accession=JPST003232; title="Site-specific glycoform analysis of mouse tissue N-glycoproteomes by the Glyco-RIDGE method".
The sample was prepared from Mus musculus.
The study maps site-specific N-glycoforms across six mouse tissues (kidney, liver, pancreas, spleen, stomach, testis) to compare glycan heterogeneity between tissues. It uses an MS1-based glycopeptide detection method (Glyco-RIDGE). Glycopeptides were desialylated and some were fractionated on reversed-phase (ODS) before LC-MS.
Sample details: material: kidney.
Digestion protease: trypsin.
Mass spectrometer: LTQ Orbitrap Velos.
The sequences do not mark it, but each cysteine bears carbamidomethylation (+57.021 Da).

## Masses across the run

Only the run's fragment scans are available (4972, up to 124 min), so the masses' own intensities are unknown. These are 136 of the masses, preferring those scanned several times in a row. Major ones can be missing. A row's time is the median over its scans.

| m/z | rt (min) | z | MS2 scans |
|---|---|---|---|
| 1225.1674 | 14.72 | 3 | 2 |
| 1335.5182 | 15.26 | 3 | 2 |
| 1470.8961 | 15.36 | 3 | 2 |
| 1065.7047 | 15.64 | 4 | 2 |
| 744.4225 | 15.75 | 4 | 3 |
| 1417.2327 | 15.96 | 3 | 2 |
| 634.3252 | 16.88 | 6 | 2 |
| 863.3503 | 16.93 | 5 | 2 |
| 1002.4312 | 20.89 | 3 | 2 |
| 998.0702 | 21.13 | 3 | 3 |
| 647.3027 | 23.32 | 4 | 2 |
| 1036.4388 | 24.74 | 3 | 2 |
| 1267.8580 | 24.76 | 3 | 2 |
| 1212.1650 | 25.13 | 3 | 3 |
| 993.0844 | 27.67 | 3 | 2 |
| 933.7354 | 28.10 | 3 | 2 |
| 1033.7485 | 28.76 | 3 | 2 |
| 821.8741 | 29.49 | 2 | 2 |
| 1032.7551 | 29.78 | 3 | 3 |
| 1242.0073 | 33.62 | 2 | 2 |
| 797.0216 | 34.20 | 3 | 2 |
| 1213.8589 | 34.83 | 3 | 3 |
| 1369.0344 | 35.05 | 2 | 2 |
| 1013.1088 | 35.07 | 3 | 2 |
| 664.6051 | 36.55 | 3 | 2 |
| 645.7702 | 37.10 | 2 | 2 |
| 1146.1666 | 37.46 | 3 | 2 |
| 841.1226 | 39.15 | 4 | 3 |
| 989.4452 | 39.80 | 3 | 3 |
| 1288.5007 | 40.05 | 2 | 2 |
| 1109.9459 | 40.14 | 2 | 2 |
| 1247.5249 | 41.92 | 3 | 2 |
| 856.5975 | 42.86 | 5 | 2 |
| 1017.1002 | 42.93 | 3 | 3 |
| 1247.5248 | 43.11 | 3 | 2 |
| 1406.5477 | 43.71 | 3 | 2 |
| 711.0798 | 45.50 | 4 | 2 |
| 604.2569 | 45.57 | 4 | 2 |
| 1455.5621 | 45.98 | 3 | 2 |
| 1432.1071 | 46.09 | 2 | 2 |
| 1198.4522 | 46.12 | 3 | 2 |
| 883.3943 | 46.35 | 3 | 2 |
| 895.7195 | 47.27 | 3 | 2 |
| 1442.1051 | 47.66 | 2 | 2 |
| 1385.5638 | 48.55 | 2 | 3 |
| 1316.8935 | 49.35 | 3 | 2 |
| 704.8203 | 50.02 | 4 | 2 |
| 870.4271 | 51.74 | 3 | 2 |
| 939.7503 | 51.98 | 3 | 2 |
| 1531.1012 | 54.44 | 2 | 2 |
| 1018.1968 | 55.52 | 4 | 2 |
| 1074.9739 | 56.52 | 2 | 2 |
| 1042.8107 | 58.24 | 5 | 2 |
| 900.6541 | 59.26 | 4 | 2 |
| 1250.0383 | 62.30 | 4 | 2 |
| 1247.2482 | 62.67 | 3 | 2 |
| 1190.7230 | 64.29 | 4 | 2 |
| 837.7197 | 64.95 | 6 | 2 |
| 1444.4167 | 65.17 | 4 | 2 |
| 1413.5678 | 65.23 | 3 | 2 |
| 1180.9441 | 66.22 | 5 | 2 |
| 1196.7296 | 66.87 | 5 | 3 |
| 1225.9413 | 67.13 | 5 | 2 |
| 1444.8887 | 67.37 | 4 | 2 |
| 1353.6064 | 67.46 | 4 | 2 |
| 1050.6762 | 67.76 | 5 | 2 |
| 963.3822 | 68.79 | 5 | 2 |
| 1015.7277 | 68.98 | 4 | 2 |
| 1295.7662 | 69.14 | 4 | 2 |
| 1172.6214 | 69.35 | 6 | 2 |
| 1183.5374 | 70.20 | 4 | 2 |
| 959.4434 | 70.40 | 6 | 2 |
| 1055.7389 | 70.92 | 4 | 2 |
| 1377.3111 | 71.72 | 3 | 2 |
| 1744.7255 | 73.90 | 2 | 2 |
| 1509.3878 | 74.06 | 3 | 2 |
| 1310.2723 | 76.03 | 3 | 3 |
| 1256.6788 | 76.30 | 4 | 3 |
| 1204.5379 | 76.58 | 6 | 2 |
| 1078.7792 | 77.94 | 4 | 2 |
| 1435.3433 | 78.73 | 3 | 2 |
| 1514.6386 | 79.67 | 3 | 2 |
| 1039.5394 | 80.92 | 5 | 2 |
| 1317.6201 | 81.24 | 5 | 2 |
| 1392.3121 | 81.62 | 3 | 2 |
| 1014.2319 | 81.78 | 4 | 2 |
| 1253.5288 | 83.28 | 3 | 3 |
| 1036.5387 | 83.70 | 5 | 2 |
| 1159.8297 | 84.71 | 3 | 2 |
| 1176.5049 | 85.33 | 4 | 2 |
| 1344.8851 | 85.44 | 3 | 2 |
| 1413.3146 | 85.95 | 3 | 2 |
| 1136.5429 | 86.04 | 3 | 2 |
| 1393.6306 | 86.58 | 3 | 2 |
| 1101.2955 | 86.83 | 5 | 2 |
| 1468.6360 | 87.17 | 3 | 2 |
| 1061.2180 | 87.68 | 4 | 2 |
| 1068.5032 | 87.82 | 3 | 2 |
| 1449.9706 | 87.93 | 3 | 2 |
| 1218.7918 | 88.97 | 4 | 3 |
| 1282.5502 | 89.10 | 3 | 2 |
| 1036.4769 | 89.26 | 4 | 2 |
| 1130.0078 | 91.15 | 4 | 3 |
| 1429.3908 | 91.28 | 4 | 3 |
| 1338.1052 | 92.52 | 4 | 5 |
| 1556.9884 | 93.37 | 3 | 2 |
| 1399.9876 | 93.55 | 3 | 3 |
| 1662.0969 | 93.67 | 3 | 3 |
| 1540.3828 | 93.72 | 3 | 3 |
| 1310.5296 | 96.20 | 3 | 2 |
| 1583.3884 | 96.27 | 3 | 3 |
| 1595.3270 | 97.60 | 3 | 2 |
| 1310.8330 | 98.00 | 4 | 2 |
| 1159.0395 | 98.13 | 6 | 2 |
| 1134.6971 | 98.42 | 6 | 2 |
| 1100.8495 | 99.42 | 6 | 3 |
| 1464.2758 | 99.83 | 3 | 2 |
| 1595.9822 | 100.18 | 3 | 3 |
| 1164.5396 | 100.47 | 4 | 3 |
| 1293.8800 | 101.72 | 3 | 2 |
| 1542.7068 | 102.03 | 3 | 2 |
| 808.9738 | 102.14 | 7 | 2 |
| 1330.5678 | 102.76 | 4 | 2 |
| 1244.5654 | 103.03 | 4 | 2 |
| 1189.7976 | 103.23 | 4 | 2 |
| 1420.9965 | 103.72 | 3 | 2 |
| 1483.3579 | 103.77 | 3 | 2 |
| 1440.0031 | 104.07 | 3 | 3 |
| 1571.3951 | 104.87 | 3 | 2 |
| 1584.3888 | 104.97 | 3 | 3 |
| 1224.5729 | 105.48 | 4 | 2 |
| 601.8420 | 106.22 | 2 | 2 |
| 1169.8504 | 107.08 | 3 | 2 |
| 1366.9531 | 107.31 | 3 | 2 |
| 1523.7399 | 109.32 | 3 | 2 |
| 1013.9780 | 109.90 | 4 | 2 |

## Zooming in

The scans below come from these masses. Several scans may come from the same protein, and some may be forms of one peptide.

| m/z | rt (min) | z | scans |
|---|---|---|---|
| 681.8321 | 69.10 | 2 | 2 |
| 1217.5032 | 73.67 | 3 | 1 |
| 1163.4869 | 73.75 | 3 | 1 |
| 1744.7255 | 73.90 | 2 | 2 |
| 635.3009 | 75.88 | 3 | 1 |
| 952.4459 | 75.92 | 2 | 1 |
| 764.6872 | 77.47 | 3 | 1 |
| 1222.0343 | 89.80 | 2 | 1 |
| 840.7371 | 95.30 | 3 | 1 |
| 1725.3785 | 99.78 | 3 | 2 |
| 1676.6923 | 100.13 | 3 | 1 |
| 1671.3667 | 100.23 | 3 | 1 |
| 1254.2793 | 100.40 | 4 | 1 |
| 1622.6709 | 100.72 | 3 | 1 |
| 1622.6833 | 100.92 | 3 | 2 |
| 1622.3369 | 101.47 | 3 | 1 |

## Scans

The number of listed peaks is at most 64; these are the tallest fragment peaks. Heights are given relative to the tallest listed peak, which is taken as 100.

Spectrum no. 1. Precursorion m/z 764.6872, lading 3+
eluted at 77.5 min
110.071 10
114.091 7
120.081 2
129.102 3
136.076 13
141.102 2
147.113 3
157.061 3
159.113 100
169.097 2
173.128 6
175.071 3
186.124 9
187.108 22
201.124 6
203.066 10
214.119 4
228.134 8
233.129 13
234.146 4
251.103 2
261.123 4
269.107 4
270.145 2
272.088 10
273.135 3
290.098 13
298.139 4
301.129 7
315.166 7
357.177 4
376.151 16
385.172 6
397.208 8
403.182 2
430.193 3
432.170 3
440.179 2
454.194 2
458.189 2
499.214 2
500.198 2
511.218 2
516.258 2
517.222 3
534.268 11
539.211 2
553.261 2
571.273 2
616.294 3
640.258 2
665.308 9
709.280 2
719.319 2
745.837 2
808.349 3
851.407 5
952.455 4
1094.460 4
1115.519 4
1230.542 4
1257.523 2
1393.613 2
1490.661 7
Peak labels: [(110.071, "immonium H"), (129.102, "y1-H2O"), (136.076, "immonium Y"), (147.113, "y1"), (159.113, "a2"), (169.097, "b2-H2O"), (173.128, "SL-CO internal"), (175.071, "SD-CO internal"), (186.124, "NV-CO internal"), (187.108, "b2"), (201.124, "SL internal"), (203.066, "SD internal"), (214.119, "NV internal"), (228.134, "LN internal"), (233.129, "PY-CO internal"), (234.146, "y2"), (251.103, "YS internal"), (261.123, "PY internal"), (269.107, "MH internal"), (272.088, "SDS-H2O internal"), (273.135, "HY-CO internal"), (290.098, "SDS internal"), (301.129, "HY internal"), (315.166, "SLN internal"), (376.151, "PYD internal"), (397.208, "y3"), (403.182, "SDSL internal"), (430.193, "DSLN internal"), (432.170, "MHY internal"), (458.189, "b5-H2O"), (516.258, "y4-H2O"), (534.268, "y4"), (539.211, "PYDY internal"), (571.273, "b6-H2O"), (640.258, "PYDYT internal"), (665.308, "y5"), (745.837, "y12^2"), (851.407, "y7"), (952.455, "y8"), (1115.519, "y9"), (1230.542, "y10"), (1393.613, "y11"), (1490.661, "y12")]
Leading candidate: SVSDSLNVPYDYTSVMHYSK [very strong]

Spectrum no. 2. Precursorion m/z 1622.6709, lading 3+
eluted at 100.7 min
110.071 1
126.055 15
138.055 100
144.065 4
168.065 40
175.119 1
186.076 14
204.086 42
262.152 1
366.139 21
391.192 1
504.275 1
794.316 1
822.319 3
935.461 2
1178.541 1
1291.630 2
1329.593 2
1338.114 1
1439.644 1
Peak labels: [(110.071, "immonium H"), (138.055, "HexNAc fragment oxonium"), (144.065, "HexNAc fragment oxonium"), (168.065, "HexNAc-2H2O oxonium"), (175.119, "y1"), (186.076, "HexNAc-H2O oxonium"), (204.086, "HexNAc oxonium"), (262.152, "y2"), (366.139, "HexHexNAc oxonium"), (391.192, "y3"), (504.275, "y4"), (822.319, "b7"), (935.461, "y9"), (1178.541, "y11"), (1291.630, "y12"), (1338.114, "Y0^2"), (1439.644, "Y1^2")]
Leading candidate: DSGFFMHFNTSILNEGATAMLESR plus an N-glycan near 2191 Da; its composition is open [strong]

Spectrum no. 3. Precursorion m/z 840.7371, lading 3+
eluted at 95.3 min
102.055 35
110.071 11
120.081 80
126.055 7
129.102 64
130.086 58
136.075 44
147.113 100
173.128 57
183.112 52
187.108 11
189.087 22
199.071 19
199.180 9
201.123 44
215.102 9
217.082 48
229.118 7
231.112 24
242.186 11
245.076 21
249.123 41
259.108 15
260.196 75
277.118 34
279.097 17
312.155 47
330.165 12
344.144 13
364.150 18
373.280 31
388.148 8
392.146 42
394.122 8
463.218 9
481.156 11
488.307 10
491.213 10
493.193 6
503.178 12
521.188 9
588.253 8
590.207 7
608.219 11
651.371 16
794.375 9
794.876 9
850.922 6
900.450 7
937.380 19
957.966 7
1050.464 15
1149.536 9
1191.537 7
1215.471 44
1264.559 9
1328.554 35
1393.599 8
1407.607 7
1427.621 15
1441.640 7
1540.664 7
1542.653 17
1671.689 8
Peak labels: [(102.055, "immonium E"), (120.081, "immonium F"), (129.102, "y1-H2O"), (130.086, "y1-NH3"), (136.075, "immonium Y"), (147.113, "y1"), (173.128, "a2"), (183.112, "b2-H2O"), (187.108, "DV-CO internal"), (189.087, "SE-CO internal"), (199.071, "SE-H2O internal"), (201.123, "b2"), (215.102, "DV internal"), (217.082, "SE internal"), (229.118, "DL internal"), (242.186, "y2-H2O"), (245.076, "ED internal"), (249.123, "EF-CO internal"), (259.108, "EF-H2O internal"), (260.196, "y2"), (277.118, "EF internal"), (279.097, "DY internal"), (312.155, "b3-H2O"), (330.165, "b3"), (344.144, "EDV internal"), (364.150, "SEF internal"), (373.280, "y3"), (392.146, "FED internal"), (394.122, "DYD internal"), (481.156, "SDYD internal"), (488.307, "y4"), (491.213, "FEDV internal"), (493.193, "SEFE internal"), (521.188, "EFED internal"), (651.371, "y5"), (794.375, "y13^2"), (794.876, "y13^2 13C"), (850.922, "y14^2"), (900.450, "y15^2"), (957.966, "y16^2")]
Leading candidate: ISEFEDVIGQRMDFSDYDLLK [very strong]

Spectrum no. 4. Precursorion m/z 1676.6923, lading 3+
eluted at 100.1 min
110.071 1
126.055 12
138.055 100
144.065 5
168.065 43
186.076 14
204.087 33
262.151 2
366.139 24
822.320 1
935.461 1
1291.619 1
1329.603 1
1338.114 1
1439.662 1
Peak labels: -
Leading candidate: none found

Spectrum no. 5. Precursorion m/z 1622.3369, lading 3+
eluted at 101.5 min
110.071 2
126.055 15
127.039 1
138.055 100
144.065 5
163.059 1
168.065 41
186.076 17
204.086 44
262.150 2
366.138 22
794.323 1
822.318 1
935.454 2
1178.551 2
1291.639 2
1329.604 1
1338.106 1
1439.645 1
Peak labels: [(110.071, "immonium H"), (138.055, "HexNAc fragment oxonium"), (144.065, "HexNAc fragment oxonium"), (168.065, "HexNAc-2H2O oxonium"), (186.076, "HexNAc-H2O oxonium"), (204.086, "HexNAc oxonium"), (262.150, "y2"), (366.138, "HexHexNAc oxonium"), (794.323, "a7"), (822.318, "b7"), (935.454, "y9"), (1178.551, "y11"), (1291.639, "y12"), (1338.106, "Y0^2"), (1439.645, "Y1^2")]
Leading candidate: DSGFFMHFN[Glycan:HexNAc2Hex11]TSILNEGATAMLESR via the M+1 peak [strong]

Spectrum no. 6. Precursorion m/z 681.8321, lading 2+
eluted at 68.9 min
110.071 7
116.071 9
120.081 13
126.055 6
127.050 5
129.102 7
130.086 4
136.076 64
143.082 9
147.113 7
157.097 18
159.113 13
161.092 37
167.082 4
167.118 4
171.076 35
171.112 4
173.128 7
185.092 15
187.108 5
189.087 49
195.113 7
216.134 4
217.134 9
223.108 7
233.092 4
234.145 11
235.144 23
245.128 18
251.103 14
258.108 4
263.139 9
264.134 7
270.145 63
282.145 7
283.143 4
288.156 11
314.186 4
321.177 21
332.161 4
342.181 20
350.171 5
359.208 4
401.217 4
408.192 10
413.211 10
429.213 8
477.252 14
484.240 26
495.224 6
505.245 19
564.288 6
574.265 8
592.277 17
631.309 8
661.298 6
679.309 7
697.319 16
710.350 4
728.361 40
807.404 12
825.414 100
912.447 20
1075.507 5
Peak labels: [(120.081, "immonium F"), (129.102, "y1-H2O"), (130.086, "y1-NH3"), (136.076, "immonium Y"), (147.113, "y1"), (157.097, "SP-CO internal"), (159.113, "SV-CO internal"), (161.092, "a2"), (167.082, "SP-H2O internal"), (167.118, "PP-CO internal"), (171.076, "b2-H2O"), (185.092, "SP internal"), (187.108, "SV internal"), (189.087, "b2"), (195.113, "PP internal"), (216.134, "y2-H2O"), (217.134, "PF-CO internal"), (223.108, "YS-CO internal"), (233.092, "YS-H2O internal"), (234.145, "y2"), (235.144, "VY-CO internal"), (245.128, "PF internal"), (251.103, "YS internal"), (263.139, "VY internal"), (264.134, "SPP-H2O internal"), (270.145, "b3-H2O"), (282.145, "SPP internal"), (288.156, "b3"), (321.177, "y3"), (332.161, "SVY-H2O internal"), (342.181, "PPF internal"), (350.171, "SVY internal"), (408.192, "PFY internal"), (413.211, "y7^2"), (429.213, "SPPF internal"), (484.240, "y4"), (495.224, "PFYS internal"), (505.245, "PPFY internal"), (592.277, "PPFYS internal"), (631.309, "y5"), (679.309, "PPFYSS internal"), (710.350, "y6-H2O"), (728.361, "y6"), (807.404, "y7-H2O"), (825.414, "y7"), (912.447, "y8"), (1075.507, "y9")]
Leading candidate: TSVYSPPFYSSK [very strong]

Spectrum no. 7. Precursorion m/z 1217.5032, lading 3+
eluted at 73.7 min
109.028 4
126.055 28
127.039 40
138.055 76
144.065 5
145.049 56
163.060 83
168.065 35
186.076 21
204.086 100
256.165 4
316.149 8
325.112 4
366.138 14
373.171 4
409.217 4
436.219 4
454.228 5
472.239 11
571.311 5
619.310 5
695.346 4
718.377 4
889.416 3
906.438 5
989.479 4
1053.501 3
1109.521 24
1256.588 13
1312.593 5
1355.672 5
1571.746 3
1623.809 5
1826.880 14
Peak labels: [(138.055, "HexNAc fragment oxonium"), (144.065, "HexNAc fragment oxonium"), (168.065, "HexNAc-2H2O oxonium"), (186.076, "HexNAc-H2O oxonium"), (204.086, "HexNAc oxonium"), (256.165, "b3"), (316.149, "VTD internal"), (366.138, "HexHexNAc oxonium"), (373.171, "GVTD internal"), (409.217, "y3"), (454.228, "b5-H2O"), (472.239, "b5"), (571.311, "b6"), (695.346, "y6"), (718.377, "b7"), (889.416, "y8-NH3"), (906.438, "y8"), (1053.501, "y9"), (1623.809, "Y0"), (1826.880, "Y1")]
Leading candidate: VGVTDVFPN[Glycan:HexNAc2Hex10]GTQFSR [strong]

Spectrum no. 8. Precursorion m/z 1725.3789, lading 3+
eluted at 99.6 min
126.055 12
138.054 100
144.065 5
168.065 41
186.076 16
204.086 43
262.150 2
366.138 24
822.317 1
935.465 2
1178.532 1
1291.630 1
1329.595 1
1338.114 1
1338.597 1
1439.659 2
Peak labels: [(138.054, "HexNAc fragment oxonium"), (144.065, "HexNAc fragment oxonium"), (168.065, "HexNAc-2H2O oxonium"), (186.076, "HexNAc-H2O oxonium"), (204.086, "HexNAc oxonium"), (262.150, "y2"), (366.138, "HexHexNAc oxonium"), (822.317, "b7"), (935.465, "y9"), (1178.532, "y11"), (1291.630, "y12"), (1338.114, "Y0^2"), (1439.659, "Y1^2")]
Leading candidate: DSGFFMHFNTSILNEGATAMLESR plus an N-glycan near 2499 Da; its composition is open [strong]

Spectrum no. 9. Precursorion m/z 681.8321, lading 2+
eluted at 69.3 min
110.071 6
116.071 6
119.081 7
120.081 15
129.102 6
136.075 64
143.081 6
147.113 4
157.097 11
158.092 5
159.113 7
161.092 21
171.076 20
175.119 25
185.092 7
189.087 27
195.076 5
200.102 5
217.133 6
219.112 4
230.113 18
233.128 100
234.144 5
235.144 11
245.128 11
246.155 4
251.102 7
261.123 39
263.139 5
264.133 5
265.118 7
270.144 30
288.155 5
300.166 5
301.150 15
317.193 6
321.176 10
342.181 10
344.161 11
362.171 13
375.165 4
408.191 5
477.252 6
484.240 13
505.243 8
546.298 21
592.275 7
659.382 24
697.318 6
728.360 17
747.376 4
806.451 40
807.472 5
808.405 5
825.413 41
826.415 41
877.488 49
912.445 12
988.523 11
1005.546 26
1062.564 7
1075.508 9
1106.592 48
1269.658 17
Same precursor as scan 6 and at about the same time. Recurring here: that scan's y1, y2, y3, y4, y6, y7, y8 and y9.
Peak labels: [(120.081, "immonium F"), (129.102, "y1-H2O"), (136.075, "immonium Y"), (147.113, "y1"), (161.092, "a2"), (171.076, "b2-H2O"), (189.087, "b2"), (234.144, "y2"), (270.144, "b3-H2O"), (288.155, "b3"), (321.176, "y3"), (342.181, "PPF internal"), (408.191, "PFY internal"), (484.240, "y4"), (505.243, "PPFY internal"), (592.275, "PPFYS internal"), (728.360, "y6"), (825.413, "y7"), (826.415, "y7 13C"), (912.445, "y8"), (1075.508, "y9")]
Leading candidate: TSVYSPPFYSSK [very strong]

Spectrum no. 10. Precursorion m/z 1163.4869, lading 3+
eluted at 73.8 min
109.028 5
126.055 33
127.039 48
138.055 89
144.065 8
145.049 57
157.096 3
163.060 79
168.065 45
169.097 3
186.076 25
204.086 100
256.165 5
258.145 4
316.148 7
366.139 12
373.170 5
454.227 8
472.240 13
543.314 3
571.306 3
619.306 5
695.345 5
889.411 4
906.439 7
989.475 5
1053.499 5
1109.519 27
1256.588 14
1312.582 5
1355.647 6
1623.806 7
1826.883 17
Peak labels: [(138.055, "HexNAc fragment oxonium"), (144.065, "HexNAc fragment oxonium"), (157.096, "b2"), (168.065, "HexNAc-2H2O oxonium"), (186.076, "HexNAc-H2O oxonium"), (204.086, "HexNAc oxonium"), (256.165, "b3"), (258.145, "GVT internal"), (316.148, "VTD internal"), (366.139, "HexHexNAc oxonium"), (373.170, "GVTD internal"), (454.227, "b5-H2O"), (472.240, "b5"), (543.314, "a6"), (571.306, "b6"), (695.345, "y6"), (889.411, "y8-NH3"), (906.439, "y8"), (1053.499, "y9"), (1623.806, "Y0"), (1826.883, "Y1")]
Leading candidate: VGVTDVFPN[Glycan:HexNAc2Hex9]GTQFSR [strong]

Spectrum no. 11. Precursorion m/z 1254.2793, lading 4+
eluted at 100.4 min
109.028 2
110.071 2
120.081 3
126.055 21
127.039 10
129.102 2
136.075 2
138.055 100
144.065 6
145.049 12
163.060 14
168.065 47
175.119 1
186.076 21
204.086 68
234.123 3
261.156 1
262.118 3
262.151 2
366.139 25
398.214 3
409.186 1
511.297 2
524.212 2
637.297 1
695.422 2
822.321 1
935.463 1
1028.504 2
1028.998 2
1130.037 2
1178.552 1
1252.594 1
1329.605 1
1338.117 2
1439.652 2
Peak labels: [(110.071, "immonium H"), (120.081, "immonium F"), (138.055, "HexNAc fragment oxonium"), (144.065, "HexNAc fragment oxonium"), (168.065, "HexNAc-2H2O oxonium"), (175.119, "y1"), (186.076, "HexNAc-H2O oxonium"), (204.086, "HexNAc oxonium"), (234.123, "FN-CO internal"), (262.118, "FN internal"), (262.151, "y2"), (366.139, "HexHexNAc oxonium"), (822.321, "b7"), (935.463, "y9"), (1178.552, "y11"), (1338.117, "Y0^2"), (1439.652, "Y1^2")]
Leading candidate: DSGFFMHFNTSILNEGATAMLESR carrying about 2337 Da of N-glycan of unsettled composition, taking the precursor as the M+2 isotope peak [strong]

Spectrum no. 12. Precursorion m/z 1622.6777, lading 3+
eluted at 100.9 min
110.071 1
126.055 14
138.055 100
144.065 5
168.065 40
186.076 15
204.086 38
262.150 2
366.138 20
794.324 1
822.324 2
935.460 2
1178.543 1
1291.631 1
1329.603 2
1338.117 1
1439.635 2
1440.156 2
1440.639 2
Peak labels: -
Leading candidate: no reliable match

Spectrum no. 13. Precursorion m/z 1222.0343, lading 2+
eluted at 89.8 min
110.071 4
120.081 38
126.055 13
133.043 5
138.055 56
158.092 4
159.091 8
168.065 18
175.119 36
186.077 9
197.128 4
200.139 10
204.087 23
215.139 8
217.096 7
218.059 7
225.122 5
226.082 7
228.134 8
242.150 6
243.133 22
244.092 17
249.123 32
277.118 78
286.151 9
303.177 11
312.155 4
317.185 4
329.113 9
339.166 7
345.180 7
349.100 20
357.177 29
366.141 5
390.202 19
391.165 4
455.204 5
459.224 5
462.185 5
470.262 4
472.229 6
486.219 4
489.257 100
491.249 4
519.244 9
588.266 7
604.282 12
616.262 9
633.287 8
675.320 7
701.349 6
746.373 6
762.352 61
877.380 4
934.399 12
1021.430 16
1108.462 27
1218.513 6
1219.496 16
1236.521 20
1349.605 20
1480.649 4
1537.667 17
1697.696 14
Peak labels: [(120.081, "immonium F"), (133.043, "immonium C(cam)"), (158.092, "y1-NH3"), (159.091, "immonium W"), (175.119, "y1"), (200.139, "NI-CO internal"), (215.139, "EL-CO internal"), (218.059, "CG internal"), (225.122, "EL-H2O internal"), (226.082, "EN-H2O internal"), (228.134, "NI internal"), (242.150, "IQ internal"), (243.133, "EL internal"), (244.092, "EN internal"), (249.123, "a2"), (277.118, "b2"), (286.151, "y2-NH3"), (303.177, "y2"), (339.166, "LEN-H2O internal"), (349.100, "CGM internal"), (357.177, "LEN internal"), (390.202, "b3"), (462.185, "ICGM internal"), (470.262, "LENI internal"), (472.229, "y3-NH3"), (486.219, "ELEN internal"), (489.257, "y3"), (491.249, "a4"), (519.244, "b4"), (604.282, "y4"), (616.262, "b5-NH3"), (633.287, "b5"), (675.320, "y5"), (746.373, "b6"), (762.352, "y6"), (877.380, "y7"), (934.399, "y8"), (1021.430, "y9"), (1108.462, "y10"), (1218.513, "y11-H2O"), (1219.496, "y11-NH3"), (1236.521, "y11"), (1349.605, "y12"), (1480.649, "y13"), (1537.667, "y14"), (1697.696, "y15")]
Leading candidate: FELENICGMIQSSGDSADWQR [very strong]

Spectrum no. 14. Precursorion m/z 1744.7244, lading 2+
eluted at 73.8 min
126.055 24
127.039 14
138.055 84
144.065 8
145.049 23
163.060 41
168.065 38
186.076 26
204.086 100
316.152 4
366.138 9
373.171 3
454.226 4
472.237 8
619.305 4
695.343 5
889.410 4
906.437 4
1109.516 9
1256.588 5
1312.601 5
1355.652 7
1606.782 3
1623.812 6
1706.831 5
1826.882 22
Peak labels: [(138.055, "HexNAc fragment oxonium"), (144.065, "HexNAc fragment oxonium"), (168.065, "HexNAc-2H2O oxonium"), (186.076, "HexNAc-H2O oxonium"), (204.086, "HexNAc oxonium"), (316.152, "VTD internal"), (366.138, "HexHexNAc oxonium"), (373.171, "GVTD internal"), (454.226, "b5-H2O"), (472.237, "b5"), (695.343, "y6"), (889.410, "y8-NH3"), (906.437, "y8"), (1623.812, "Y0"), (1826.882, "Y1")]
Leading candidate: VGVTDVFPN[Glycan:HexNAc2Hex9]GTQFSR [strong]

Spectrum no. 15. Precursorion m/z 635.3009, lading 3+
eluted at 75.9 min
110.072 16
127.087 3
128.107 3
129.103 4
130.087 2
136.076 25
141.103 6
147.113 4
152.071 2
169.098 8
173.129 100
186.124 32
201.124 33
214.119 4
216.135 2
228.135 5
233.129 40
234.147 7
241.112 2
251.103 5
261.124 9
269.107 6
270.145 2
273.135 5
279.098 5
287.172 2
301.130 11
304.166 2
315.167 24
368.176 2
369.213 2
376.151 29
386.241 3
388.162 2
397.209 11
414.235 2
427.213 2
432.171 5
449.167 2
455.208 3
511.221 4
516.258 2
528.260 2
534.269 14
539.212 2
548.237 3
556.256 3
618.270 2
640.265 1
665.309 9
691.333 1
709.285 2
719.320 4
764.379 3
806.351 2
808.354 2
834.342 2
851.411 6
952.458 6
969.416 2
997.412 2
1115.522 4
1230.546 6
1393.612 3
Against scan 1, this peptide measures about 388.16 Da lighter. Shared peaks include that scan's y2, y3, y4, y5, y7, y9, y10 and y11.
Peak labels: [(110.072, "immonium H"), (129.103, "y1-H2O"), (130.087, "y1-NH3"), (136.076, "immonium Y"), (147.113, "y1"), (173.129, "a2"), (186.124, "NV-CO internal"), (201.124, "b2"), (214.119, "NV internal"), (216.135, "y2-H2O"), (228.135, "LN internal"), (233.129, "PY-CO internal"), (234.147, "y2"), (241.112, "MH-CO internal"), (251.103, "YS internal"), (261.124, "PY internal"), (269.107, "MH internal"), (273.135, "HY-CO internal"), (279.098, "YD internal"), (287.172, "a3"), (301.130, "HY internal"), (315.167, "b3"), (368.176, "VMH internal"), (376.151, "PYD internal"), (386.241, "a4"), (388.162, "HYS internal"), (397.209, "y3"), (414.235, "b4"), (432.171, "MHY internal"), (455.208, "SVMH internal"), (516.258, "y4-H2O"), (534.269, "y4"), (539.212, "PYDY internal"), (640.265, "PYDYT internal"), (665.309, "y5"), (764.379, "y6"), (851.411, "y7"), (1115.522, "y9"), (1230.546, "y10"), (1393.612, "y11")]
Leading candidate: SLNVPYDYTSVMHYSK [very strong]

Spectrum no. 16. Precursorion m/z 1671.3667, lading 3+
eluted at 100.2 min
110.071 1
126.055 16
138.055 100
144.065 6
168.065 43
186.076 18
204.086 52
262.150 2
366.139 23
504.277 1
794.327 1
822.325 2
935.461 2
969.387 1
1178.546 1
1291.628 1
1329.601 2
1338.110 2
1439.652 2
Peak labels: [(110.071, "immonium H"), (138.055, "HexNAc fragment oxonium"), (144.065, "HexNAc fragment oxonium"), (168.065, "HexNAc-2H2O oxonium"), (186.076, "HexNAc-H2O oxonium"), (204.086, "HexNAc oxonium"), (262.150, "y2"), (366.139, "HexHexNAc oxonium"), (504.277, "y4"), (794.327, "a7"), (822.325, "b7"), (935.461, "y9"), (969.387, "b8"), (1178.546, "y11"), (1291.628, "y12"), (1338.110, "Y0^2"), (1439.652, "Y1^2")]
Leading candidate: DSGFFMHFNTSILNEGATAMLESR with an N-glycan of about 2337 Da, composition not settled [strong]

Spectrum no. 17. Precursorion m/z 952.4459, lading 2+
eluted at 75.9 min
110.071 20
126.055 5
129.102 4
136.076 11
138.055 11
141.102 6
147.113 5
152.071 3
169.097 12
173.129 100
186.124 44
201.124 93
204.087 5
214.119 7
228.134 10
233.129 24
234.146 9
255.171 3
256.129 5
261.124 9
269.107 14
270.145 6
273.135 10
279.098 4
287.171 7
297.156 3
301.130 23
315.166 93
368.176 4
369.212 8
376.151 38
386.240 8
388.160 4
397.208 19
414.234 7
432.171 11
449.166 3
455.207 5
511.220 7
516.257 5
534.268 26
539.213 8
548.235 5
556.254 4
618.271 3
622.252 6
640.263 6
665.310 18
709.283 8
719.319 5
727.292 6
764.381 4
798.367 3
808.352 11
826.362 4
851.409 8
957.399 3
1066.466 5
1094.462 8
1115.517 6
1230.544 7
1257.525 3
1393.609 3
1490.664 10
Same neutral mass as scan 15, at another charge and at about the same time. Shared peaks include scan 15's y3, y4, y5, y6, y7, y9, y10 and y11.
Peak labels: [(110.071, "immonium H"), (129.102, "y1-H2O"), (136.076, "immonium Y"), (147.113, "y1"), (173.129, "a2"), (186.124, "NV-CO internal"), (201.124, "b2"), (214.119, "NV internal"), (228.134, "LN internal"), (233.129, "PY-CO internal"), (234.146, "y2"), (261.124, "PY internal"), (269.107, "MH internal"), (273.135, "HY-CO internal"), (279.098, "YD internal"), (287.171, "a3"), (297.156, "b3-H2O"), (301.130, "HY internal"), (315.166, "b3"), (368.176, "VMH internal"), (376.151, "PYD internal"), (386.240, "a4"), (388.160, "HYS internal"), (397.208, "y3"), (414.234, "b4"), (432.171, "MHY internal"), (455.207, "SVMH internal"), (516.257, "y4-H2O"), (534.268, "y4"), (539.213, "PYDY internal"), (640.263, "PYDYT internal"), (665.310, "y5"), (727.292, "PYDYTS internal"), (764.381, "y6"), (851.409, "y7"), (1115.517, "y9"), (1230.544, "y10"), (1393.609, "y11"), (1490.664, "y12")]
Leading candidate: SLNVPYDYTSVMHYSK [very strong]

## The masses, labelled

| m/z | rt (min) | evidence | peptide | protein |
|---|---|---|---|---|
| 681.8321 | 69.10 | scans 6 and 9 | TSVYSPPFYSSK | Mep1b |
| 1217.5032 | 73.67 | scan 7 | VGVTDVFPN[Glycan:HexNAc2Hex10]GTQFSR | Mep1b |
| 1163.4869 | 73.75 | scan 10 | VGVTDVFPN[Glycan:HexNAc2Hex9]GTQFSR | Mep1b |
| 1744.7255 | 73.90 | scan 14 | VGVTDVFPN[Glycan:HexNAc2Hex9]GTQFSR | Mep1b |
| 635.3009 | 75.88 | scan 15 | SLNVPYDYTSVMHYSK | Mep1b |
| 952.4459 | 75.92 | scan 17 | SLNVPYDYTSVMHYSK | Mep1b |
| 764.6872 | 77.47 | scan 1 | SVSDSLNVPYDYTSVMHYSK | Mep1b |
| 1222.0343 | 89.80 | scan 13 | FELENICGMIQSSGDSADWQR | Mep1b |
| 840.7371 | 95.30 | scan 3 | ISEFEDVIGQRMDFSDYDLLK | Mep1b |
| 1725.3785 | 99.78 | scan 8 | DSGFFMHFNTSILNEGATAMLESR, glycosylated (about 2499 Da of glycan, composition uncertain) | Mep1b |
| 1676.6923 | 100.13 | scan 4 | unassigned | - |
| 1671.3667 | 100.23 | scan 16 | DSGFFMHFNTSILNEGATAMLESR with an N-glycan of about 2337 Da, composition not settled | Mep1b |
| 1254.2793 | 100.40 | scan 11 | DSGFFMHFNTSILNEGATAMLESR, glycosylated (about 2337 Da of glycan, composition uncertain), taking the precursor as the M+2 isotope peak | Mep1b |
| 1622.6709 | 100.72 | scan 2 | DSGFFMHFNTSILNEGATAMLESR plus an N-glycan near 2191 Da; its composition is open | Mep1b |
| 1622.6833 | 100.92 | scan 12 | unassigned | - |
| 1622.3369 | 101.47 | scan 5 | DSGFFMHFN[Glycan:HexNAc2Hex11]TSILNEGATAMLESR via the M+1 peak | Mep1b |

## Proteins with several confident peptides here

- Scans 1, 2, 3, 5, 6, 7, 8, 9, 10, 11, 13, 14, 15, 16 and 17: 7 peptides of Meprin A subunit beta (Mep1b, Q61847). These scans cover residues 195-214, 229-249, 268-288, 308-331, 447-458 and 540-554 of its 704 residues.